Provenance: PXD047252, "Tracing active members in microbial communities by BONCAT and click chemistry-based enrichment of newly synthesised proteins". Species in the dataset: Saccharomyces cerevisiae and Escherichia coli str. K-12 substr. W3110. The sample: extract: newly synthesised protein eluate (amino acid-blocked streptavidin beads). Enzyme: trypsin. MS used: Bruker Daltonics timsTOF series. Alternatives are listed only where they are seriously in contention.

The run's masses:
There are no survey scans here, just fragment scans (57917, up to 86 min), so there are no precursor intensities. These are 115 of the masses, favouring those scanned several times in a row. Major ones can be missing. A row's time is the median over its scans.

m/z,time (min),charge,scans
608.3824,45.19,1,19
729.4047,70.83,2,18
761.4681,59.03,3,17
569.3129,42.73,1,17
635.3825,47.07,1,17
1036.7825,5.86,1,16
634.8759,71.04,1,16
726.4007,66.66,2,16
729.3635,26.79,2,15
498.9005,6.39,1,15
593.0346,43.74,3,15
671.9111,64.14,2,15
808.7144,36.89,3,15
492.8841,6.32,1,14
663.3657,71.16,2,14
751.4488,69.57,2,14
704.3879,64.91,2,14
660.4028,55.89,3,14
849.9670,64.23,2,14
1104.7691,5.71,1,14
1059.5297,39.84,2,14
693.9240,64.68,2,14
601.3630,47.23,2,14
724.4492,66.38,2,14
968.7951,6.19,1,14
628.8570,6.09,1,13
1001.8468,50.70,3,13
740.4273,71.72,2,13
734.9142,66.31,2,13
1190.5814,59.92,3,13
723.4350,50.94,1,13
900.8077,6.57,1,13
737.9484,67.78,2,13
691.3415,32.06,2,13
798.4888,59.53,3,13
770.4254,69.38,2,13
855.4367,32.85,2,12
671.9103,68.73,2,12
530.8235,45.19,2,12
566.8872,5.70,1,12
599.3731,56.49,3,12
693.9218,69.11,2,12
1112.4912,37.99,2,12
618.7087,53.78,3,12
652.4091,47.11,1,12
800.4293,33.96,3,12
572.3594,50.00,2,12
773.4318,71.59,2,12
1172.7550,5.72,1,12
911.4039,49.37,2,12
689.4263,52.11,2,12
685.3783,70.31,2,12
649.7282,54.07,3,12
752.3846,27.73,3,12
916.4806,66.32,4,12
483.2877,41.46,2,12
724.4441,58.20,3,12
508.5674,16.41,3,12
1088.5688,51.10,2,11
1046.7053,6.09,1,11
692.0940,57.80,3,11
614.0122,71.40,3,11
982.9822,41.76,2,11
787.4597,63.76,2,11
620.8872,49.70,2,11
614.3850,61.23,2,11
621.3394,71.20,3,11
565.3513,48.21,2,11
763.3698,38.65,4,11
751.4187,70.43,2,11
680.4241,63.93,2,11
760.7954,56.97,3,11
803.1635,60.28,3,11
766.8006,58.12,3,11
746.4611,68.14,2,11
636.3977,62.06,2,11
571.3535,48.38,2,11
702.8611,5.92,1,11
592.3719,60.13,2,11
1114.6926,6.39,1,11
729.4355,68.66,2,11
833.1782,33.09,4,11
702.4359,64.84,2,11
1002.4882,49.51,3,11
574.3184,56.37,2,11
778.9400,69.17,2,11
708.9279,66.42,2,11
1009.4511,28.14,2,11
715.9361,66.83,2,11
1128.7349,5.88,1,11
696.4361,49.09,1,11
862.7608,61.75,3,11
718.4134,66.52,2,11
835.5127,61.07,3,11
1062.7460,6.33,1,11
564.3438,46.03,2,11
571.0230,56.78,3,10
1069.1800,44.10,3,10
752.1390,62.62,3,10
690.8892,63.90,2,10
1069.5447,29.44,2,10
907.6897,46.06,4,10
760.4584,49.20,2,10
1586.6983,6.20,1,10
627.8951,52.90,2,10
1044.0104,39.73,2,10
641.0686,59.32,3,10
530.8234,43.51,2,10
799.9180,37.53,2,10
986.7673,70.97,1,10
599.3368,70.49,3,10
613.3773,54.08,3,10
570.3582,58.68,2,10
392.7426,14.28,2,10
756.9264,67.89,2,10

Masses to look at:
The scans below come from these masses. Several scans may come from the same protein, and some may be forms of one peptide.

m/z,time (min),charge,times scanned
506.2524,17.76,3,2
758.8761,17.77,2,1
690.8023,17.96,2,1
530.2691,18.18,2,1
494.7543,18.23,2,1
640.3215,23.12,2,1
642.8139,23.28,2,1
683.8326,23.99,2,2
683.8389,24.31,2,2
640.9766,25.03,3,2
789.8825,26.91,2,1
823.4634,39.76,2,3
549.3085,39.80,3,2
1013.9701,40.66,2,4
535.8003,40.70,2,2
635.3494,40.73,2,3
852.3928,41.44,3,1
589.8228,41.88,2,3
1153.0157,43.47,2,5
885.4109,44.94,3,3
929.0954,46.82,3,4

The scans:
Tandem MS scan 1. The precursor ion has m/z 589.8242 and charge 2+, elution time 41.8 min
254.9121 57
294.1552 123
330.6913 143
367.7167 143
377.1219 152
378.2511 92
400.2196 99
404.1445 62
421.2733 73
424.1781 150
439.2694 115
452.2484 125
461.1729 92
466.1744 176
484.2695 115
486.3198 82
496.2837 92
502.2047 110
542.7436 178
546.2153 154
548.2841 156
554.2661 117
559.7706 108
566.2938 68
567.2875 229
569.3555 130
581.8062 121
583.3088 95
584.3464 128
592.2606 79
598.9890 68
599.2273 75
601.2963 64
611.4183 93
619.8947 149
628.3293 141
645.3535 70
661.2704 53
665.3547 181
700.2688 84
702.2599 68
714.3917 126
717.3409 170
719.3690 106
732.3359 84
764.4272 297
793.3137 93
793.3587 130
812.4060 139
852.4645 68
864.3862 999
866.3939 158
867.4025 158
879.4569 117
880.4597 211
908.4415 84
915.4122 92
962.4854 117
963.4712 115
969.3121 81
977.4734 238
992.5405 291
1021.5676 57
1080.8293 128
Ranked matches: {"SVLDVVNAFSK": "99%"}
Protein: UDP-glucose 4-epimerase (galE, P09147)
Marked peaks: y(4) 452.2484 | y(5) +N 566.2938 | y(6) +V 665.3547 | y(7) +V 764.4272 | y(8) +D 879.4569 | y(9) +L 992.5405 | y(5)-H2O 548.2841

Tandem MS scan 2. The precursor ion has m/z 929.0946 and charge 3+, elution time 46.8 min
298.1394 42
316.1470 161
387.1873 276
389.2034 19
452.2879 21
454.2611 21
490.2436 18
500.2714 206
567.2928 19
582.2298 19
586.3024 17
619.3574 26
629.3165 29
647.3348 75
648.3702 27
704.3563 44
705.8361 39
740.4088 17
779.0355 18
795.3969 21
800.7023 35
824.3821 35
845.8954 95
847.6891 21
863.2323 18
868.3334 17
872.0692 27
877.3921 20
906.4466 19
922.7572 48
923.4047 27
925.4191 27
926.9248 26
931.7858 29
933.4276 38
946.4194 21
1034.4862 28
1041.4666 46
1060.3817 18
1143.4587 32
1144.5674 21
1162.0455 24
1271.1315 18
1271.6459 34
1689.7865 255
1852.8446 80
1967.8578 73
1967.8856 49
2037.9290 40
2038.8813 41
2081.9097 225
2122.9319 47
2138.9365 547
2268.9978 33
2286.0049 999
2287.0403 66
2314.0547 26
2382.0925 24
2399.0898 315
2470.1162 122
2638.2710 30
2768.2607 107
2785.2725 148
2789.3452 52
Ranked matches: {"DSLAIFGNDYPTEDGTGVRDYIHVM": "90%"}
Protein: UDP-glucose 4-epimerase (galE, P09147)
Marked peaks: y(15) 1689.7865 | y(16)++ +Y 926.9248 | y(17) +D 1967.8856 | y(18) +N 2081.9097 | y(18)++ 1041.4666 | y(19) +G 2138.9365 | y(20) +F 2286.0049 | y(21) +I 2399.0898 | y(22) +A 2470.1162 | b(3) +DSL 316.1470 | b(4) +A 387.1873 | b(5) +I 500.2714 | b(6) +F 647.3348 | b(7) +G 704.3563 | b(9) +ND 933.4276 | b(18) 1852.8446 | b(21) +RDY 2287.0403 | b(3)-H2O 298.1394 | b(21)-H2O 2268.9978 | b(22)-H2O 2382.0925 | parent-NH3+++ 923.4047 | parent 2785.2725

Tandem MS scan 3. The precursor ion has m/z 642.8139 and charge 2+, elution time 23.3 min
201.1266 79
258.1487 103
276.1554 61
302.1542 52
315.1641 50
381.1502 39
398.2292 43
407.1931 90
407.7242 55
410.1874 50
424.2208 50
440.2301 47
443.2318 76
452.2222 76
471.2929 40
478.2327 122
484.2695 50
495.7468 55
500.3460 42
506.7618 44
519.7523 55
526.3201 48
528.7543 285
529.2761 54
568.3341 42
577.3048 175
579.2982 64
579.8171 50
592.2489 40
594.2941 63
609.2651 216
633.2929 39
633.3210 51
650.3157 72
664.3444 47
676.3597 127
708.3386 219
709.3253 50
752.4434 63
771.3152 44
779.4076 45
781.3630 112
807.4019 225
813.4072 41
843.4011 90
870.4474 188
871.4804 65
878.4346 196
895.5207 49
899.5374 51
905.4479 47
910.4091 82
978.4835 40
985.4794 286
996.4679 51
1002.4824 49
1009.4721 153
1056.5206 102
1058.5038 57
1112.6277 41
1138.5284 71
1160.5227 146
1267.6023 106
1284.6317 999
Ranked matches: {"DLADGHVVAMEK": "99%"}
Protein: UDP-glucose 4-epimerase (galE, P09147)
Marked peaks: y(2) +EK 276.1554 | y(3) +M 407.1931 | y(4) +A 478.2327 | y(5) +V 577.3048 | y(6) +V 676.3597 | y(8) +GH 870.4474 | y(9) +D 985.4794 | y(10) +A 1056.5206 | y(10)++ 528.7543 | b(6) 609.2651 | b(7) +V 708.3386 | b(8) +V 807.4019 | b(9) +A 878.4346 | b(10) +M 1009.4721 | b(11) +E 1138.5284 | y(2)-H2O 258.1487 | y(10)-H2O++ 519.7523 | a(2) 201.1266 | a(8) 779.4076 | parent 1284.6317 | internal-VAM 302.1542 | internal-ADGH 381.1502

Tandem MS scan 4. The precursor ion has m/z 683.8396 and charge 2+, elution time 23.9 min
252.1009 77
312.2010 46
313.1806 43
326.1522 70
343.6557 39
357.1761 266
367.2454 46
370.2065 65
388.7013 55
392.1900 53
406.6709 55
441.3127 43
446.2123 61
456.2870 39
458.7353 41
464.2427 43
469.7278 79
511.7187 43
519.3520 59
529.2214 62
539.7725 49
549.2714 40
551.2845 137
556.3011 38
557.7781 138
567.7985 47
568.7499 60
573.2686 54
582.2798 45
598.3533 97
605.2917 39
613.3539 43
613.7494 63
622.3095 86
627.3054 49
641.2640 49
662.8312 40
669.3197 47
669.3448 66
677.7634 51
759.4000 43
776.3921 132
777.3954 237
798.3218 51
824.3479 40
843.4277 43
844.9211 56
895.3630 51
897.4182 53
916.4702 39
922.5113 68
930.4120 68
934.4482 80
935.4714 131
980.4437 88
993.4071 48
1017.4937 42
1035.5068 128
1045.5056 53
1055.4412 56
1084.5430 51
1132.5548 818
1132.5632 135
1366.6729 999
Ranked matches: {"SFPTGTPQSPYGK": "90%"}
Protein: UDP-glucose 4-epimerase (galE, P09147)
Marked peaks: y(4) 464.2427 | y(5) +S 551.2845 | y(7) +PQ 776.3921 | y(7)++ 388.7013 | y(9) +GT 934.4482 | y(10) +T 1035.5068 | y(11) +P 1132.5632 | y(9)-H2O 916.4702 | y(9)-H2O++ 458.7353 | y(10)-H2O 1017.4937 | y(11)-H2O++ 557.7781 | b(6)-H2O 573.2686

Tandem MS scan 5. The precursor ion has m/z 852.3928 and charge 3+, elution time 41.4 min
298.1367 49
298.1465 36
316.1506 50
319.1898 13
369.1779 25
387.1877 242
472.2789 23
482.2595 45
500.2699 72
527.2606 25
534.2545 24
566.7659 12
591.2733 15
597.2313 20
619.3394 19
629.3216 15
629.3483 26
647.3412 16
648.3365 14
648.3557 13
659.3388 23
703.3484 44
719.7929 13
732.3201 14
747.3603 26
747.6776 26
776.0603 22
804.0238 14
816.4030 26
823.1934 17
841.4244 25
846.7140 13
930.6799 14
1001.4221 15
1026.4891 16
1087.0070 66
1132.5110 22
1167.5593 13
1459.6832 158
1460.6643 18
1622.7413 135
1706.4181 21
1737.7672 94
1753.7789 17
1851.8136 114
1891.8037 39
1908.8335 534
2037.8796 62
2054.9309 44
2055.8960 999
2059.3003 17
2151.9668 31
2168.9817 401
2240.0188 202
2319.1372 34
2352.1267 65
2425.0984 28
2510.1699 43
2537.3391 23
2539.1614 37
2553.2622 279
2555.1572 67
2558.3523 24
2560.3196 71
Against scan 2, this peptide measures about 230.11 Da lighter. The peaks in common include that scan's b(3), b(4), b(5) and b(6). Moved by the same mass: scan 2's y(15) to 1459.6832 (y(13) here), y(17) to 1737.7672 (y(15) here), y(18) to 1851.8136 (y(16) here), y(19) to 1908.8335 (y(17) here), y(20) to 2055.8960 (y(18) here).
Ranked matches: {"DSLAIFGNDYPTEDGTGVRDYIH": "99%"}
Protein: UDP-glucose 4-epimerase (galE, P09147)
Marked peaks: y(5) 703.3484 | y(10)++ 566.7659 | y(13) +PTE 1459.6832 | y(14) +Y 1622.7413 | y(15) +D 1737.7672 | y(16) +N 1851.8136 | y(17) +G 1908.8335 | y(18) +F 2055.8960 | y(19) +I 2168.9817 | y(20) +A 2240.0188 | b(3) +DSL 316.1506 | b(4) +A 387.1877 | b(5) +I 500.2699 | b(6) +F 647.3412 | y(7)-H2O 841.4244 | y(17)-NH3 1891.8037 | y(18)-H2O 2037.8796 | y(19)-NH3 2151.9668 | b(3)-H2O 298.1367 | b(4)-H2O 369.1779 | b(5)-H2O 482.2595 | b(6)-H2O 629.3216 | a(5) 472.2789 | a(6) 619.3394 | parent-NH3+++ 846.7140 | parent 2555.1572

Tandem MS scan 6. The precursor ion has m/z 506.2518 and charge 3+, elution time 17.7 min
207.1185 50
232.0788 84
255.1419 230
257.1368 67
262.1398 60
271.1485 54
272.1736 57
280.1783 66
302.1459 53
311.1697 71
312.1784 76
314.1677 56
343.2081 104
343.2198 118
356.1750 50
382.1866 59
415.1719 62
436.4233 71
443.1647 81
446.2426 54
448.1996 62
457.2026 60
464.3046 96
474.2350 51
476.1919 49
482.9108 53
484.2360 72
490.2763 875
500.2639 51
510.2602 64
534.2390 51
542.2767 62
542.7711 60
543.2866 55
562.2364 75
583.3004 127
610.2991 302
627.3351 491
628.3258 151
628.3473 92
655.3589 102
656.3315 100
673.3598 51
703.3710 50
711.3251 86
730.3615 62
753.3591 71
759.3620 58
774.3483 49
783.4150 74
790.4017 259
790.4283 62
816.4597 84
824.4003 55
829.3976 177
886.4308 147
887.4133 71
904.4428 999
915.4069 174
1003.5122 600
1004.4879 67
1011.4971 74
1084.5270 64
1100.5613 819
Ranked matches: {"AC(+57.02)GKPVNYHFAPR": "99%"}
Protein: UDP-glucose 4-epimerase (galE, P09147)
Marked peaks: y(2) +PR 272.1736 | y(3) +A 343.2081 | y(4) +F 490.2763 | y(5) +H 627.3351 | y(5)++ 314.1677 | y(6) +Y 790.4017 | y(7) +N 904.4428 | y(8) +V 1003.5122 | y(9) +P 1100.5613 | b(2) +AC(+57.02) 232.0788 | y(2)-NH3 255.1419 | y(7)-NH3 887.4133 | y(9)-NH3++ 542.2767 | internal-PVN 311.1697 | internal-NYH 415.1719 | internal-YHF 448.1996 | internal-PVNY 474.2350 | internal-NYHF 562.2364

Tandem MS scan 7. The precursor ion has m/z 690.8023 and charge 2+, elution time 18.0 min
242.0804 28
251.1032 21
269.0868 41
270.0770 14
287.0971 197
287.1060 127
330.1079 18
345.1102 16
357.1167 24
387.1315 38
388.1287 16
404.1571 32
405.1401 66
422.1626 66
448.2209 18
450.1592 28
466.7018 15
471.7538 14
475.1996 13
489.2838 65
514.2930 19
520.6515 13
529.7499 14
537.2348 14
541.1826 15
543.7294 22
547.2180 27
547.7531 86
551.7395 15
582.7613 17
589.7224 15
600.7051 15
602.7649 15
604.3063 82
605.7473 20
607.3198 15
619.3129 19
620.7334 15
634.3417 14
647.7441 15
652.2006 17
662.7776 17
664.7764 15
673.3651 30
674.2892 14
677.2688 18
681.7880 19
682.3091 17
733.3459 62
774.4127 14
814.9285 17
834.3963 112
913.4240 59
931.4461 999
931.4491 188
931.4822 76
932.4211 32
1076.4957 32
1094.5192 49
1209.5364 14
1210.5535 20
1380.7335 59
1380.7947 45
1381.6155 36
Ranked matches: {"GNDYPTEDGTGVR": "99%"}
Protein: UDP-glucose 4-epimerase (galE, P09147)
Marked peaks: y(5) 489.2838 | y(6) +D 604.3063 | y(7) +E 733.3459 | y(8) +T 834.3963 | y(9) +P 931.4491 | y(10) +Y 1094.5192 | y(10)++ 547.7531 | y(11) +D 1209.5364 | b(3) +GND 287.0971 | b(4) +Y 450.1592 | b(5) +P 547.2180 | y(9)-H2O 913.4240 | y(10)-H2O 1076.4957 | b(3)-H2O 269.0868 | b(3)-NH3 270.0770 | parent-H2O++ 681.7880

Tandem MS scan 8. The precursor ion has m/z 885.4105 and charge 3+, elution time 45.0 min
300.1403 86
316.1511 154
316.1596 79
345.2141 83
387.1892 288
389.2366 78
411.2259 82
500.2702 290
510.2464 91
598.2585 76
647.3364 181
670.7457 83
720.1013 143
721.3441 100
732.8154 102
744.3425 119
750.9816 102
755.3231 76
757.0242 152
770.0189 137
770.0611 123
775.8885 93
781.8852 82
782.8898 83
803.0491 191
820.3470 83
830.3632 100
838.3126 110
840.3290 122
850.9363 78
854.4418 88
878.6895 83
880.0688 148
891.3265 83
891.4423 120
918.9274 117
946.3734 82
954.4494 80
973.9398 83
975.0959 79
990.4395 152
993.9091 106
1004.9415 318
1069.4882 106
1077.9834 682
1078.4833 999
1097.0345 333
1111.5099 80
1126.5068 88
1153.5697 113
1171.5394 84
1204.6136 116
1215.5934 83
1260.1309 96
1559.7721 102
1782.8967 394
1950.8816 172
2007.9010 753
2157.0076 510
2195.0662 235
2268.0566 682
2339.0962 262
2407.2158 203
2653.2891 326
Relative to scan 5, this peptide measures about 99.05 Da heavier. The peaks in common include that scan's b(3), b(4), b(5) and b(6). Shifted by that mass: scan 5's y(16) to 1950.8816 (y(17) here), y(17) to 2007.9010 (y(18) here), y(19) to 2268.0566 (y(20) here), y(20) to 2339.0962 (y(21) here).
Ranked matches: {"DSLAIFGNDYPTEDGTGVRDYIHV": "90%"}
Protein: UDP-glucose 4-epimerase (galE, P09147)
Marked peaks: y(16)++ 918.9274 | y(17) +N 1950.8816 | y(18) +G 2007.9010 | y(19)++ +F 1077.9834 | y(20) +I 2268.0566 | y(21) +A 2339.0962 | b(3) +DSL 316.1511 | b(4) +A 387.1892 | b(5) +I 500.2702 | b(6) +F 647.3364 | y(19)-NH3++ 1069.4882 | b(10)-H2O 1078.4833

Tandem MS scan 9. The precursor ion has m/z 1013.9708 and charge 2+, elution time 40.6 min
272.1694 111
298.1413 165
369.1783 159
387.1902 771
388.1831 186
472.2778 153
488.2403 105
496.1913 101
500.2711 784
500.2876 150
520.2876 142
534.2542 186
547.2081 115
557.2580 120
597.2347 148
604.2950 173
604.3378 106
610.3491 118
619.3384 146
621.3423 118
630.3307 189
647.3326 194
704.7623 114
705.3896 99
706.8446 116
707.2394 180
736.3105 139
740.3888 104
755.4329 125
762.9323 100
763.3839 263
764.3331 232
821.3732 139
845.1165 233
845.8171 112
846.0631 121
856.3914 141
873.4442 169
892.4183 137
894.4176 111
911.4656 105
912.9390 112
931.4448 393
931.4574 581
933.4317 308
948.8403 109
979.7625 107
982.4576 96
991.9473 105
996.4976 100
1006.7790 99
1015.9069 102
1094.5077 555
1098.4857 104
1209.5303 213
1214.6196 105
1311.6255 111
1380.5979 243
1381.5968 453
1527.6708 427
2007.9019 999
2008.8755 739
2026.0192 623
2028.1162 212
Relative to scan 5, this peptide measures about 528.23 Da lighter. The peaks in common include that scan's b(4), b(5) and b(6). Moved by the same mass: scan 5's y(13) to 931.4448 (y(9) here), y(14) to 1094.5077 (y(10) here), y(15) to 1209.5303 (y(11) here), y(17) to 1380.5979 (y(13) here), y(18) to 1527.6708 (y(14) here).
Ranked matches: {"DSLAIFGNDYPTEDGTGVR": "99%"}
Protein: UDP-glucose 4-epimerase (galE, P09147)
Marked peaks: y(6) 604.2950 | y(9) +PTE 931.4448 | y(10) +Y 1094.5077 | y(11) +D 1209.5303 | y(13) +GN 1380.5979 | y(14) +F 1527.6708 | y(14)++ 764.3331 | y(16)++ +AI 856.3914 | y(17)++ +L 912.9390 | b(4) 387.1902 | b(5) +I 500.2711 | b(6) +F 647.3326 | b(9) +GND 933.4317 | b(3)-H2O 298.1413 | b(4)-H2O 369.1783 | a(5) 472.2778 | a(6) 619.3384

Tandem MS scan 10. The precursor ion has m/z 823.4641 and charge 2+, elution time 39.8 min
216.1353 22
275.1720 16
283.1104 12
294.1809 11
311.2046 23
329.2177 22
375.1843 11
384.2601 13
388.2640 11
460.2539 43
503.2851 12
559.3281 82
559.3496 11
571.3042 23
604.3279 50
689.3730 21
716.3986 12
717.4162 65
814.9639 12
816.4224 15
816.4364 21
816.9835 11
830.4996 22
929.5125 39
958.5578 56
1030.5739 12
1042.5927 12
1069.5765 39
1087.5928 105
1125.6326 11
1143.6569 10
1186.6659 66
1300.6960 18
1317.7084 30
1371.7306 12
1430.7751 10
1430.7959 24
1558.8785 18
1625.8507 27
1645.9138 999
Ranked matches: {"SKLMVEQILTDLQK": "99%"}
Protein: UDP-glucose 4-epimerase (galE, P09147)
Marked peaks: y(2) +QK 275.1720 | y(4) +DL 503.2851 | y(5) +T 604.3279 | y(6) +L 717.4162 | y(7) +I 830.4996 | y(8) +Q 958.5578 | y(9) +E 1087.5928 | y(10) +V 1186.6659 | y(11) +M 1317.7084 | y(12) +L 1430.7959 | y(13) +K 1558.8785 | b(2) +SK 216.1353 | b(3) +L 329.2177 | b(4) +M 460.2539 | b(5) +V 559.3281 | b(7) +EQ 816.4224 | b(8) +I 929.5125 | b(9) +L 1042.5927 | b(10) +T 1143.6569 | b(12) +DL 1371.7306 | y(9)-H2O 1069.5765 | y(11)-NH3 1300.6960 | b(3)-H2O 311.2046 | b(10)-H2O 1125.6326 | parent-NH3++ 814.9639 | parent 1645.9138

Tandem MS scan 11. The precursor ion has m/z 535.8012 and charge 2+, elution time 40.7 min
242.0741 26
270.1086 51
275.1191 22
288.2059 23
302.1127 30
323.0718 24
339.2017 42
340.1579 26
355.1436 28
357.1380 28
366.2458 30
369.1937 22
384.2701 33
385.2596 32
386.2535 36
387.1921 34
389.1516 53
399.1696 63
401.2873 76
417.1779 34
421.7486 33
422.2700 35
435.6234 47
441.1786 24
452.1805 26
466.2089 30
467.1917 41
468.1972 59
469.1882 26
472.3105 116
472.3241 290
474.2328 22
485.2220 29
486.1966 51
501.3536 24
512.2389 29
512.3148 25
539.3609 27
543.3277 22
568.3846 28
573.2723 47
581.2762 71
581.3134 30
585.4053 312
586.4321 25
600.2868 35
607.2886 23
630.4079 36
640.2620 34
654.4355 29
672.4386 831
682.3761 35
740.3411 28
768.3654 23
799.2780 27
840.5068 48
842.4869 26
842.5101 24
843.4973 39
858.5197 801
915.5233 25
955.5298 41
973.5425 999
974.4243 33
Ranked matches: {"PDWSIALLR": "99%"}
Protein: UDP-glucose 4-epimerase (galE, P09147)
Marked peaks: y(2) +LR 288.2059 | y(3) +L 401.2873 | y(4) +A 472.3241 | y(5) +I 585.4053 | y(6) +S 672.4386 | y(7) +W 858.5197 | y(8) +D 973.5425 | b(3) +PDW 399.1696 | b(4) +S 486.1966 | y(5)-NH3 568.3846 | y(6)-H2O 654.4355 | y(7)-H2O 840.5068 | y(8)-H2O 955.5298 | b(5)-H2O 581.2762 | internal-DW 302.1127

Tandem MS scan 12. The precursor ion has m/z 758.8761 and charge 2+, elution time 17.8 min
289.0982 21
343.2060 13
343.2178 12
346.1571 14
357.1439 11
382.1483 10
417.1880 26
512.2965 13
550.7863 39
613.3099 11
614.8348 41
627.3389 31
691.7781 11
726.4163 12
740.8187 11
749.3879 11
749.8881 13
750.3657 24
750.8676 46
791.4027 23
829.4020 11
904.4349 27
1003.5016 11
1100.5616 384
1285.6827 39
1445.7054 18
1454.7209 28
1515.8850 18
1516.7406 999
The same neutral mass as scan 6, in a different charge state and at about the same time. Shared peaks include scan 6's y(3), y(5), y(7), y(8) and y(9).
Ranked matches: {"AC(+57.02)GKPVNYHFAPR": "99%"}
Protein: UDP-glucose 4-epimerase (galE, P09147)
Marked peaks: y(3) +APR 343.2060 | y(5) +HF 627.3389 | y(7) +NY 904.4349 | y(8) +V 1003.5016 | y(9) +P 1100.5616 | y(9)++ 550.7863 | y(10)++ +K 614.8348 | y(11) +G 1285.6827 | y(12) +C(+57.02) 1445.7054 | b(3) +AC(+57.02)G 289.0982 | b(4) +K 417.1880 | b(6) +PV 613.3099 | parent-NH3++ 750.3657 | parent 1516.7406

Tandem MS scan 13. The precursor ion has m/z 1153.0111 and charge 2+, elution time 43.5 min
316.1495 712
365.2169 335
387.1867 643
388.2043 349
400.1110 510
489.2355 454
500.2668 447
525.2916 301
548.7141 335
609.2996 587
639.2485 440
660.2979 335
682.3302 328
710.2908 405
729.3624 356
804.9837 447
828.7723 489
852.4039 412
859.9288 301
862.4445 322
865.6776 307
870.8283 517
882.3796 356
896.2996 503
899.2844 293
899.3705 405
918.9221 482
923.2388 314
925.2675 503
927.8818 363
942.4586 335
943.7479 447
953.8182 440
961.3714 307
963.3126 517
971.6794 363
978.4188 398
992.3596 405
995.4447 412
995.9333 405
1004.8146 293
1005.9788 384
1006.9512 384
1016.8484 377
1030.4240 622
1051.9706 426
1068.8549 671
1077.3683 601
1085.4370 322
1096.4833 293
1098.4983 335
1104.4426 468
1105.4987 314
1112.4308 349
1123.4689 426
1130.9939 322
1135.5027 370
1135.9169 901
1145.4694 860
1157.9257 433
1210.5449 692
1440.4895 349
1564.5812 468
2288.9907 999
Relative to scan 5, the neutral mass is about 250.15 Da lighter. Shared peaks include that scan's b(3), b(4) and b(5).
Ranked matches: {"DSLAIFGNDYPTEDGTGVRDY": "75%"}
Protein: UDP-glucose 4-epimerase (galE, P09147), if the peptide is right
Marked peaks: y(5) 609.2996 | y(8) +DGT 882.3796 | y(18)++ 995.4447 | y(19)++ +L 1051.9706 | b(3) +DSL 316.1495 | b(4) +A 387.1867 | b(5) +I 500.2668 | b(10) 1096.4833

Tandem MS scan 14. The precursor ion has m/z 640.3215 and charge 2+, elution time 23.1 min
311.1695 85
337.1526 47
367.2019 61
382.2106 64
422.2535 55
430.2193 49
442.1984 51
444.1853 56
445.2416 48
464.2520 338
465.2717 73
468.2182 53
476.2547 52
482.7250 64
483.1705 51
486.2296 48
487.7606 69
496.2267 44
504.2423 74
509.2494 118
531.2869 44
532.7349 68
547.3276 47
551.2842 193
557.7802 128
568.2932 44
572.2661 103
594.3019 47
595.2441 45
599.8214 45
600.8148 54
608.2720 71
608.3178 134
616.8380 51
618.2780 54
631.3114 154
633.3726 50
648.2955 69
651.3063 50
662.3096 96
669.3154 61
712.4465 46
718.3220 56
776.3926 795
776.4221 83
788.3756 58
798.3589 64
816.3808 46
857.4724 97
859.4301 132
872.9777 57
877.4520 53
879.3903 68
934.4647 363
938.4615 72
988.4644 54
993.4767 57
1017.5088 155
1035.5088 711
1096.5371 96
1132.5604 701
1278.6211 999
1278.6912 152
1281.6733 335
Against scan 4, the neutral mass is about 87.04 Da lighter. Recurring here: scan 4's y(4), y(5), y(7), y(9), y(10) and y(11).
Ranked matches: {"FPTGTPQSPYGK": "99%"}
Protein: UDP-glucose 4-epimerase (galE, P09147)
Marked peaks: y(3) +YGK 367.2019 | y(4) +P 464.2520 | y(5) +S 551.2842 | y(7) +PQ 776.3926 | y(8) +T 877.4520 | y(9) +G 934.4647 | y(10) +T 1035.5088 | y(11) +P 1132.5604 | b(5) 504.2423 | b(8) +PQS 816.3808 | y(6)-NH3 662.3096 | y(8)-H2O 859.4301 | y(8)-H2O++ 430.2193 | y(10)-H2O 1017.5088 | y(10)-H2O++ 509.2494 | y(11)-H2O++ 557.7802 | b(5)-H2O 486.2296 | parent-H2O++ 631.3114

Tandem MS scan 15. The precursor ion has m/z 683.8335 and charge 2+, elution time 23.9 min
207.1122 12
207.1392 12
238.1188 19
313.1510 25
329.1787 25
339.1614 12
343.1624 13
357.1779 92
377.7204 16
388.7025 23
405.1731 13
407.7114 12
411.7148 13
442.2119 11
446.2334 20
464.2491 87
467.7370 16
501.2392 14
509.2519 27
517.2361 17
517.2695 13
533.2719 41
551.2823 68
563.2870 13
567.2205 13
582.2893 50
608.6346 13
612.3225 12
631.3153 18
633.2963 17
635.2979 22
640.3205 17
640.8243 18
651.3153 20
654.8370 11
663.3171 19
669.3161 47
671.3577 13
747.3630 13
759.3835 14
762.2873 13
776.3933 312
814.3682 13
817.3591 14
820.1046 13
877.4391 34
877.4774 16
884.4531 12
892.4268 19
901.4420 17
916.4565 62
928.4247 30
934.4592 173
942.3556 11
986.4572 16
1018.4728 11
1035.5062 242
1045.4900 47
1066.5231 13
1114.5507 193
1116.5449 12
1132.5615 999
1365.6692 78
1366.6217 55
Same precursor as scan 4 and at about the same time. The peaks in common include scan 4's y(4), y(5), y(7), y(7)++, y(9), y(10) and y(11).
Ranked matches: {"SFPTGTPQSPYGK": "99%"}
Protein: UDP-glucose 4-epimerase (galE, P09147)
Marked peaks: y(4) 464.2491 | y(5) +S 551.2823 | y(7) +PQ 776.3933 | y(7)++ 388.7025 | y(8) +T 877.4391 | y(9) +G 934.4592 | y(9)++ 467.7370 | y(10) +T 1035.5062 | y(11) +P 1132.5615 | y(12)++ +F 640.3205 | y(5)-H2O 533.2719 | y(9)-H2O 916.4565 | y(10)-NH3 1018.4728 | y(10)-H2O++ 509.2519 | y(11)-H2O 1114.5507 | y(12)-H2O++ 631.3153 | a(2) 207.1122 | internal-PQS 313.1510 | internal-PTGT 357.1779 | internal-SPYG 405.1731 | internal-PTGTPQ 582.2893 | y(12)++ iso1 640.8243

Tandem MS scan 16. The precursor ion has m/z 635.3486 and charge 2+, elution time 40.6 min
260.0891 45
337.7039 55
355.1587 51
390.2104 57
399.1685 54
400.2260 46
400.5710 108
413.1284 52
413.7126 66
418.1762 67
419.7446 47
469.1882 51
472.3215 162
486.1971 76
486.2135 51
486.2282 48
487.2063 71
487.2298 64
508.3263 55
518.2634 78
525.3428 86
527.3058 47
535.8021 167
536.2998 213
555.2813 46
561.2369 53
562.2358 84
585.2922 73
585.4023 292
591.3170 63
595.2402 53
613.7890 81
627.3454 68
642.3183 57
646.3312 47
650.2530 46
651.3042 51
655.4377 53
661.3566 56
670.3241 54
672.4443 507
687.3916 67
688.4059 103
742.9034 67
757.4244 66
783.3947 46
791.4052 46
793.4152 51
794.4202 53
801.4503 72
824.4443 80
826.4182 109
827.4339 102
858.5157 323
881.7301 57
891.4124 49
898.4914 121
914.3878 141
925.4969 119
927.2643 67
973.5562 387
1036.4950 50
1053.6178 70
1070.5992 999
Relative to scan 11, the neutral mass is about 199.09 Da heavier. The peaks in common include that scan's y(4), y(5), y(6), y(7) and y(8).
Ranked matches: {"AQPDWSIALLR": "99%"}
Protein: UDP-glucose 4-epimerase (galE, P09147)
Marked peaks: y(4) 472.3215 | y(5) +I 585.4023 | y(6) +S 672.4443 | y(7) +W 858.5157 | y(8) +D 973.5562 | y(9) +P 1070.5992 | y(9)++ 535.8021 | y(10)-NH3++ 591.3170 | internal-PDW 399.1685 | internal-PDWS 486.1971 | y(9)++ iso1 536.2998

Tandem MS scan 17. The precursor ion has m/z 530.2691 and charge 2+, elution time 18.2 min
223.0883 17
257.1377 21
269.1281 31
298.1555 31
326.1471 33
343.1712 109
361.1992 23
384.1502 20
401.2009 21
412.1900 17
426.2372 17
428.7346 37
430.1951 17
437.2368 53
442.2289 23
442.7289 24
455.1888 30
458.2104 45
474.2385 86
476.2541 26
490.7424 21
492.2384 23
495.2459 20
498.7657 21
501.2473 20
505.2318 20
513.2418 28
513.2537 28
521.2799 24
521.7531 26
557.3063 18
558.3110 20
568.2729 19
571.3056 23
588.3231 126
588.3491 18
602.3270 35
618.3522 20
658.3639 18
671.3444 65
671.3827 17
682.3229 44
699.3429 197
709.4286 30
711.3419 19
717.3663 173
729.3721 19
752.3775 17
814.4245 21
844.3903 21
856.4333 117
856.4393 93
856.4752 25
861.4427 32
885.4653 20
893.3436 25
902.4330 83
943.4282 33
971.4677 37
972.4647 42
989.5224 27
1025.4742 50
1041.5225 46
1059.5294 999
Ranked matches: {"ADRELNWR": "99%"}
Protein: UDP-glucose 4-epimerase (galE, P09147)
Marked peaks: y(2) +WR 361.1992 | y(4) +LN 588.3231 | y(5) +E 717.3663 | y(6)++ +R 437.2368 | b(3) +ADR 343.1712 | b(6) +ELN 699.3429 | y(3)-NH3 458.2104 | y(6)-NH3 856.4393 | y(7)-NH3 971.4677 | b(3)-NH3 326.1471 | b(4)-NH3 455.1888 | b(5)-NH3 568.2729 | a(6) 671.3444 | parent-NH3++ 521.7531 | parent 1059.5294 | y(7)-NH3 iso1 972.4647

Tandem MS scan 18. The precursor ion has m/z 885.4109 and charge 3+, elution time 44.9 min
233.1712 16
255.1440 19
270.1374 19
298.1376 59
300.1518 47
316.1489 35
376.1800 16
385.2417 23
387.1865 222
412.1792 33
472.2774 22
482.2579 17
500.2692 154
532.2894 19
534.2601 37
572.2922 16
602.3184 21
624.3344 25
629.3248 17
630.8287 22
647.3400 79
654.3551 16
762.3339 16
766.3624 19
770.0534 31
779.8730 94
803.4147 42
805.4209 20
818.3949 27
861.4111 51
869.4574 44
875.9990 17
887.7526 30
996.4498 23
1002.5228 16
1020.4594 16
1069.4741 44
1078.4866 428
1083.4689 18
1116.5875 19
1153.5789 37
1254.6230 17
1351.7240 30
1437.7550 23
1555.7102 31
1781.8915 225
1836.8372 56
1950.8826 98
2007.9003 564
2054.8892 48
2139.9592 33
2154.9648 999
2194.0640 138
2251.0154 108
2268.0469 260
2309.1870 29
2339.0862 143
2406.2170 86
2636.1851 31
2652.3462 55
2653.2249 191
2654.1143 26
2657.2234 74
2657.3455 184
Same precursor as scan 8 and at about the same time. Recurring here: scan 8's b(3), b(4), b(5), b(6), y(17), y(18), y(20) and y(21).
Ranked matches: {"DSLAIFGNDYPTEDGTGVRDYIHV": "90%"}
Protein: UDP-glucose 4-epimerase (galE, P09147)
Marked peaks: y(2) +HV 255.1440 | y(14)++ 779.8730 | y(15)++ +Y 861.4111 | y(16) +D 1836.8372 | y(17) +N 1950.8826 | y(18) +G 2007.9003 | y(19) +F 2154.9648 | y(20) +I 2268.0469 | y(21) +A 2339.0862 | b(3) +DSL 316.1489 | b(4) +A 387.1865 | b(5) +I 500.2692 | b(6) +F 647.3400 | b(8) +GN 818.3949 | y(19)-NH3++ 1069.4741 | y(20)-NH3 2251.0154 | b(3)-H2O 298.1376 | b(5)-H2O 482.2579 | b(6)-H2O 629.3248 | b(10)-H2O 1078.4866 | b(19)-NH3++ 996.4498 | a(5) 472.2774 | internal-SLAI 385.2417

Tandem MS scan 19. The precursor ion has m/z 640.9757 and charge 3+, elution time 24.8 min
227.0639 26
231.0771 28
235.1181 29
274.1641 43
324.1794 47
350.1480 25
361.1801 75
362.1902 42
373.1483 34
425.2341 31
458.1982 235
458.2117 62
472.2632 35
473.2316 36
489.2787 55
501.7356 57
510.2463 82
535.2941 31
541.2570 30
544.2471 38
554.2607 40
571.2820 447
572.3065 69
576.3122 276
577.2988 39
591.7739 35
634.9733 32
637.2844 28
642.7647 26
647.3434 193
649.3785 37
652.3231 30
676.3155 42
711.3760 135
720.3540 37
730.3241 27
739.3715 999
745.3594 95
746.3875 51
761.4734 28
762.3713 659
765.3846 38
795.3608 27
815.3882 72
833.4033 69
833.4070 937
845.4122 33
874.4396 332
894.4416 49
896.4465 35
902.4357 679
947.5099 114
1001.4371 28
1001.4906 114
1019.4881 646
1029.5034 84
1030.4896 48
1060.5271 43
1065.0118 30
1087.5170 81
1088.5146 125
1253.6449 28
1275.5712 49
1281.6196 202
Ranked matches: {"REGDLPAYWADASKADR": "99%"}
Protein: UDP-glucose 4-epimerase (galE, P09147)
Marked peaks: y(3) +ADR 361.1801 | y(4) +K 489.2787 | y(5) +S 576.3122 | y(6) +A 647.3434 | y(6)++ 324.1794 | y(7) +D 762.3713 | y(8) +A 833.4070 | y(9) +W 1019.4881 | y(9)++ 510.2463 | y(10)++ +Y 591.7739 | b(4) 458.1982 | b(5) +L 571.2820 | b(7) +PA 739.3715 | b(8) +Y 902.4357 | b(9) +W 1088.5146 | y(8)-H2O 815.3882 | y(9)-H2O 1001.4906 | y(9)-NH3++ 501.7356 | b(5)-NH3 554.2607 | a(7) 711.3760 | a(8) 874.4396 | parent-H2O+++ 634.9733 | internal-YW 350.1480 | internal-WAD 373.1483

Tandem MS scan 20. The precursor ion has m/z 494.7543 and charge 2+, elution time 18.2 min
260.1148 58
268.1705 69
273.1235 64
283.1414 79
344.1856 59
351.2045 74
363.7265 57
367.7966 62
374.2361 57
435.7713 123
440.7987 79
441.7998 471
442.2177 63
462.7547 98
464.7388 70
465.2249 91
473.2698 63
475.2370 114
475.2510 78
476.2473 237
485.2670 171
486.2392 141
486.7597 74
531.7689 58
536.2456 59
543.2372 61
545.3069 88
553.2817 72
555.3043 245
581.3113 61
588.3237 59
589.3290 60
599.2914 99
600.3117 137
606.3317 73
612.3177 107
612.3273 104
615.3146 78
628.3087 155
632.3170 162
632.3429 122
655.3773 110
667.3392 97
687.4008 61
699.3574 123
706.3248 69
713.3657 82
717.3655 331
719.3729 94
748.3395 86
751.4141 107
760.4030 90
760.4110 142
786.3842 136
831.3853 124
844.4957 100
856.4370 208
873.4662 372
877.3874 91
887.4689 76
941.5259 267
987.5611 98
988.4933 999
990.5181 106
Relative to scan 17, the neutral mass is about 71.03 Da lighter. Shared peaks include scan 17's y(4) and y(5). Moved by the same mass: that scan's b(6) to 628.3087 (b(5) here).
Ranked matches: {"DRELNWR": "90%"}
Protein: UDP-glucose 4-epimerase (galE, P09147)
Marked peaks: y(3) +NWR 475.2370 | y(4) +L 588.3237 | y(5) +E 717.3655 | y(6) +R 873.4662 | b(5) 628.3087 | y(5)-H2O 699.3574 | y(6)-NH3 856.4370 | a(5) 600.3117 | parent-NH3++ 486.2392 | parent 988.4933

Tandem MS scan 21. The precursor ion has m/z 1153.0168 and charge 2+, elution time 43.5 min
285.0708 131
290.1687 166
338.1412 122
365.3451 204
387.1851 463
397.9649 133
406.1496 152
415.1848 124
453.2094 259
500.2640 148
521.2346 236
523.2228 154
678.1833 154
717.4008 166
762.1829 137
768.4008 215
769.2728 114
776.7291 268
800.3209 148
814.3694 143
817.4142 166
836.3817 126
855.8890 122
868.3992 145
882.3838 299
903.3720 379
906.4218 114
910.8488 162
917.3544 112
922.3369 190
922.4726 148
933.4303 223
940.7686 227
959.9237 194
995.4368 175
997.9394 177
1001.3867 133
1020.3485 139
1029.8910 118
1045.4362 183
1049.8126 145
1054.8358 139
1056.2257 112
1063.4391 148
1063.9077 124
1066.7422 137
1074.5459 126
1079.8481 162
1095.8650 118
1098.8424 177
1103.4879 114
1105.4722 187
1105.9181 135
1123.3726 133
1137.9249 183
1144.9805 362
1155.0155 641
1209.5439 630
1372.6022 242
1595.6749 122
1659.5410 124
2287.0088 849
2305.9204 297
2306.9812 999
Compared with scan 5, this peptide measures about 250.14 Da lighter. Recurring here: scan 5's b(4) and b(5). Moved by the same mass: scan 5's y(5) to 453.2094 (y(3) here), y(13) to 1209.5439 (y(11) here), y(14) to 1372.6022 (y(12) here).
Ranked matches: {"DSLAIFGNDYPTEDGTGVRDY": "80%"}
Protein: UDP-glucose 4-epimerase (galE, P09147), if the peptide is right
Marked peaks: y(3) +RDY 453.2094 | y(8) 882.3838 | y(11) +PTE 1209.5439 | y(12) +Y 1372.6022 | y(16)++ 903.3720 | y(17)++ +I 959.9237 | y(18)++ +A 995.4368 | b(4) 387.1851 | b(5) +I 500.2640 | b(9) 933.4303 | b(15) 1595.6749

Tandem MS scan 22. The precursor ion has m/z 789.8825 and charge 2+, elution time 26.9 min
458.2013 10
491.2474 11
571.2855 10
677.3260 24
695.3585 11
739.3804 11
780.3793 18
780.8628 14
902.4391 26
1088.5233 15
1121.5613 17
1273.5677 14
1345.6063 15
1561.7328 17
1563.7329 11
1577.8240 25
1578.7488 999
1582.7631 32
Compared with scan 19, this peptide measures about 342.15 Da lighter. Shared peaks include scan 19's b(4), b(5), b(7), b(8) and b(9). Moved by the same mass: scan 19's y(8) to 491.2474 (y(5) here), y(9) to 677.3260 (y(6) here).
Ranked matches: {"REGDLPAYWADASK": "90%"}
Protein: UDP-glucose 4-epimerase (galE, P09147)
Marked peaks: y(5) 491.2474 | y(6) +W 677.3260 | y(10) 1121.5613 | b(4) 458.2013 | b(5) +L 571.2855 | b(7) +PA 739.3804 | b(8) +Y 902.4391 | b(9) +W 1088.5233 | b(12) +ADA 1345.6063 | parent 1578.7488

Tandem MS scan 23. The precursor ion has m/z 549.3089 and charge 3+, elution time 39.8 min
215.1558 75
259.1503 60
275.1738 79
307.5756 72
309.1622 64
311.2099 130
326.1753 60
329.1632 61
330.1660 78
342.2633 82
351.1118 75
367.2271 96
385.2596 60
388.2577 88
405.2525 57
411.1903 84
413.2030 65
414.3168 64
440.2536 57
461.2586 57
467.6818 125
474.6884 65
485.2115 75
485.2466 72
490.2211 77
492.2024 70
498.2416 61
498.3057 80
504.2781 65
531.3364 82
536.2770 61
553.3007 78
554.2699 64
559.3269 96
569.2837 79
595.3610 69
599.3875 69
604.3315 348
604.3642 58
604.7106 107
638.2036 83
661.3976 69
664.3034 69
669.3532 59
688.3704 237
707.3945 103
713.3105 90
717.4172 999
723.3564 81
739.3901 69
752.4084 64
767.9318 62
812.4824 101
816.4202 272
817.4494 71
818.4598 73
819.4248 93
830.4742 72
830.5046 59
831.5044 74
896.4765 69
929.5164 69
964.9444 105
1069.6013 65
The same neutral mass as scan 10, at another charge and at about the same time. Recurring here: scan 10's b(5), b(7), b(8), y(2), y(5), y(6) and y(7).
Ranked matches: {"SKLMVEQILTDLQK": "99%"}
Protein: UDP-glucose 4-epimerase (galE, P09147)
Marked peaks: y(2) +QK 275.1738 | y(3) +L 388.2577 | y(5) +TD 604.3315 | y(6) +L 717.4172 | y(7) +I 830.5046 | b(5) 559.3269 | b(6) +E 688.3704 | b(7) +Q 816.4202 | b(8) +I 929.5164 | y(7)-H2O 812.4824 | y(9)-H2O 1069.6013 | y(12)-NH3++ 707.3945 | b(3)-H2O 311.2099 | a(5) 531.3364 | internal-LTD 330.1660

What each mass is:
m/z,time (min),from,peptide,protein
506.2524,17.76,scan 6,AC(+57.02)GKPVNYHFAPR,galE
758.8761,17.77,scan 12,AC(+57.02)GKPVNYHFAPR,galE
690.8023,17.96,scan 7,GNDYPTEDGTGVR,galE
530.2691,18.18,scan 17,ADRELNWR,galE
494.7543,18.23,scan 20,DRELNWR,galE
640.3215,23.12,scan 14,FPTGTPQSPYGK,galE
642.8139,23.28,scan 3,DLADGHVVAMEK,galE
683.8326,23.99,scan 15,SFPTGTPQSPYGK,galE
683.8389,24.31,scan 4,SFPTGTPQSPYGK,galE
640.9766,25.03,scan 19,REGDLPAYWADASKADR,galE
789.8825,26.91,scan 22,REGDLPAYWADASK,galE
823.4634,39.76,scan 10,SKLMVEQILTDLQK,galE
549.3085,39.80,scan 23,SKLMVEQILTDLQK,galE
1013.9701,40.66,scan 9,DSLAIFGNDYPTEDGTGVR,galE
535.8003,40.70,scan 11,PDWSIALLR,galE
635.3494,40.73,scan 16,AQPDWSIALLR,galE
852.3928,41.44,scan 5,DSLAIFGNDYPTEDGTGVRDYIH,galE
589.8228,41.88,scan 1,SVLDVVNAFSK,galE
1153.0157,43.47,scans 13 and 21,DSLAIFGNDYPTEDGTGVRDY (uncertain),"galE, if the peptide is right"
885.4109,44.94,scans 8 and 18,DSLAIFGNDYPTEDGTGVRDYIHV,galE
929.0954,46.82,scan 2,DSLAIFGNDYPTEDGTGVRDYIHVM,galE

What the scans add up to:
- Scans 1, 2, 3, 4, 5, 6, 7, 8, 9, 10, 11, 12, 14, 15, 16, 17, 18, 19, 20, 22 and 23: 17 peptides of UDP-glucose 4-epimerase (galE, P09147). These scans cover residues 139-176, 213-249 and 268-313 of its 338 residues. Scans 13 and 21 may belong here too.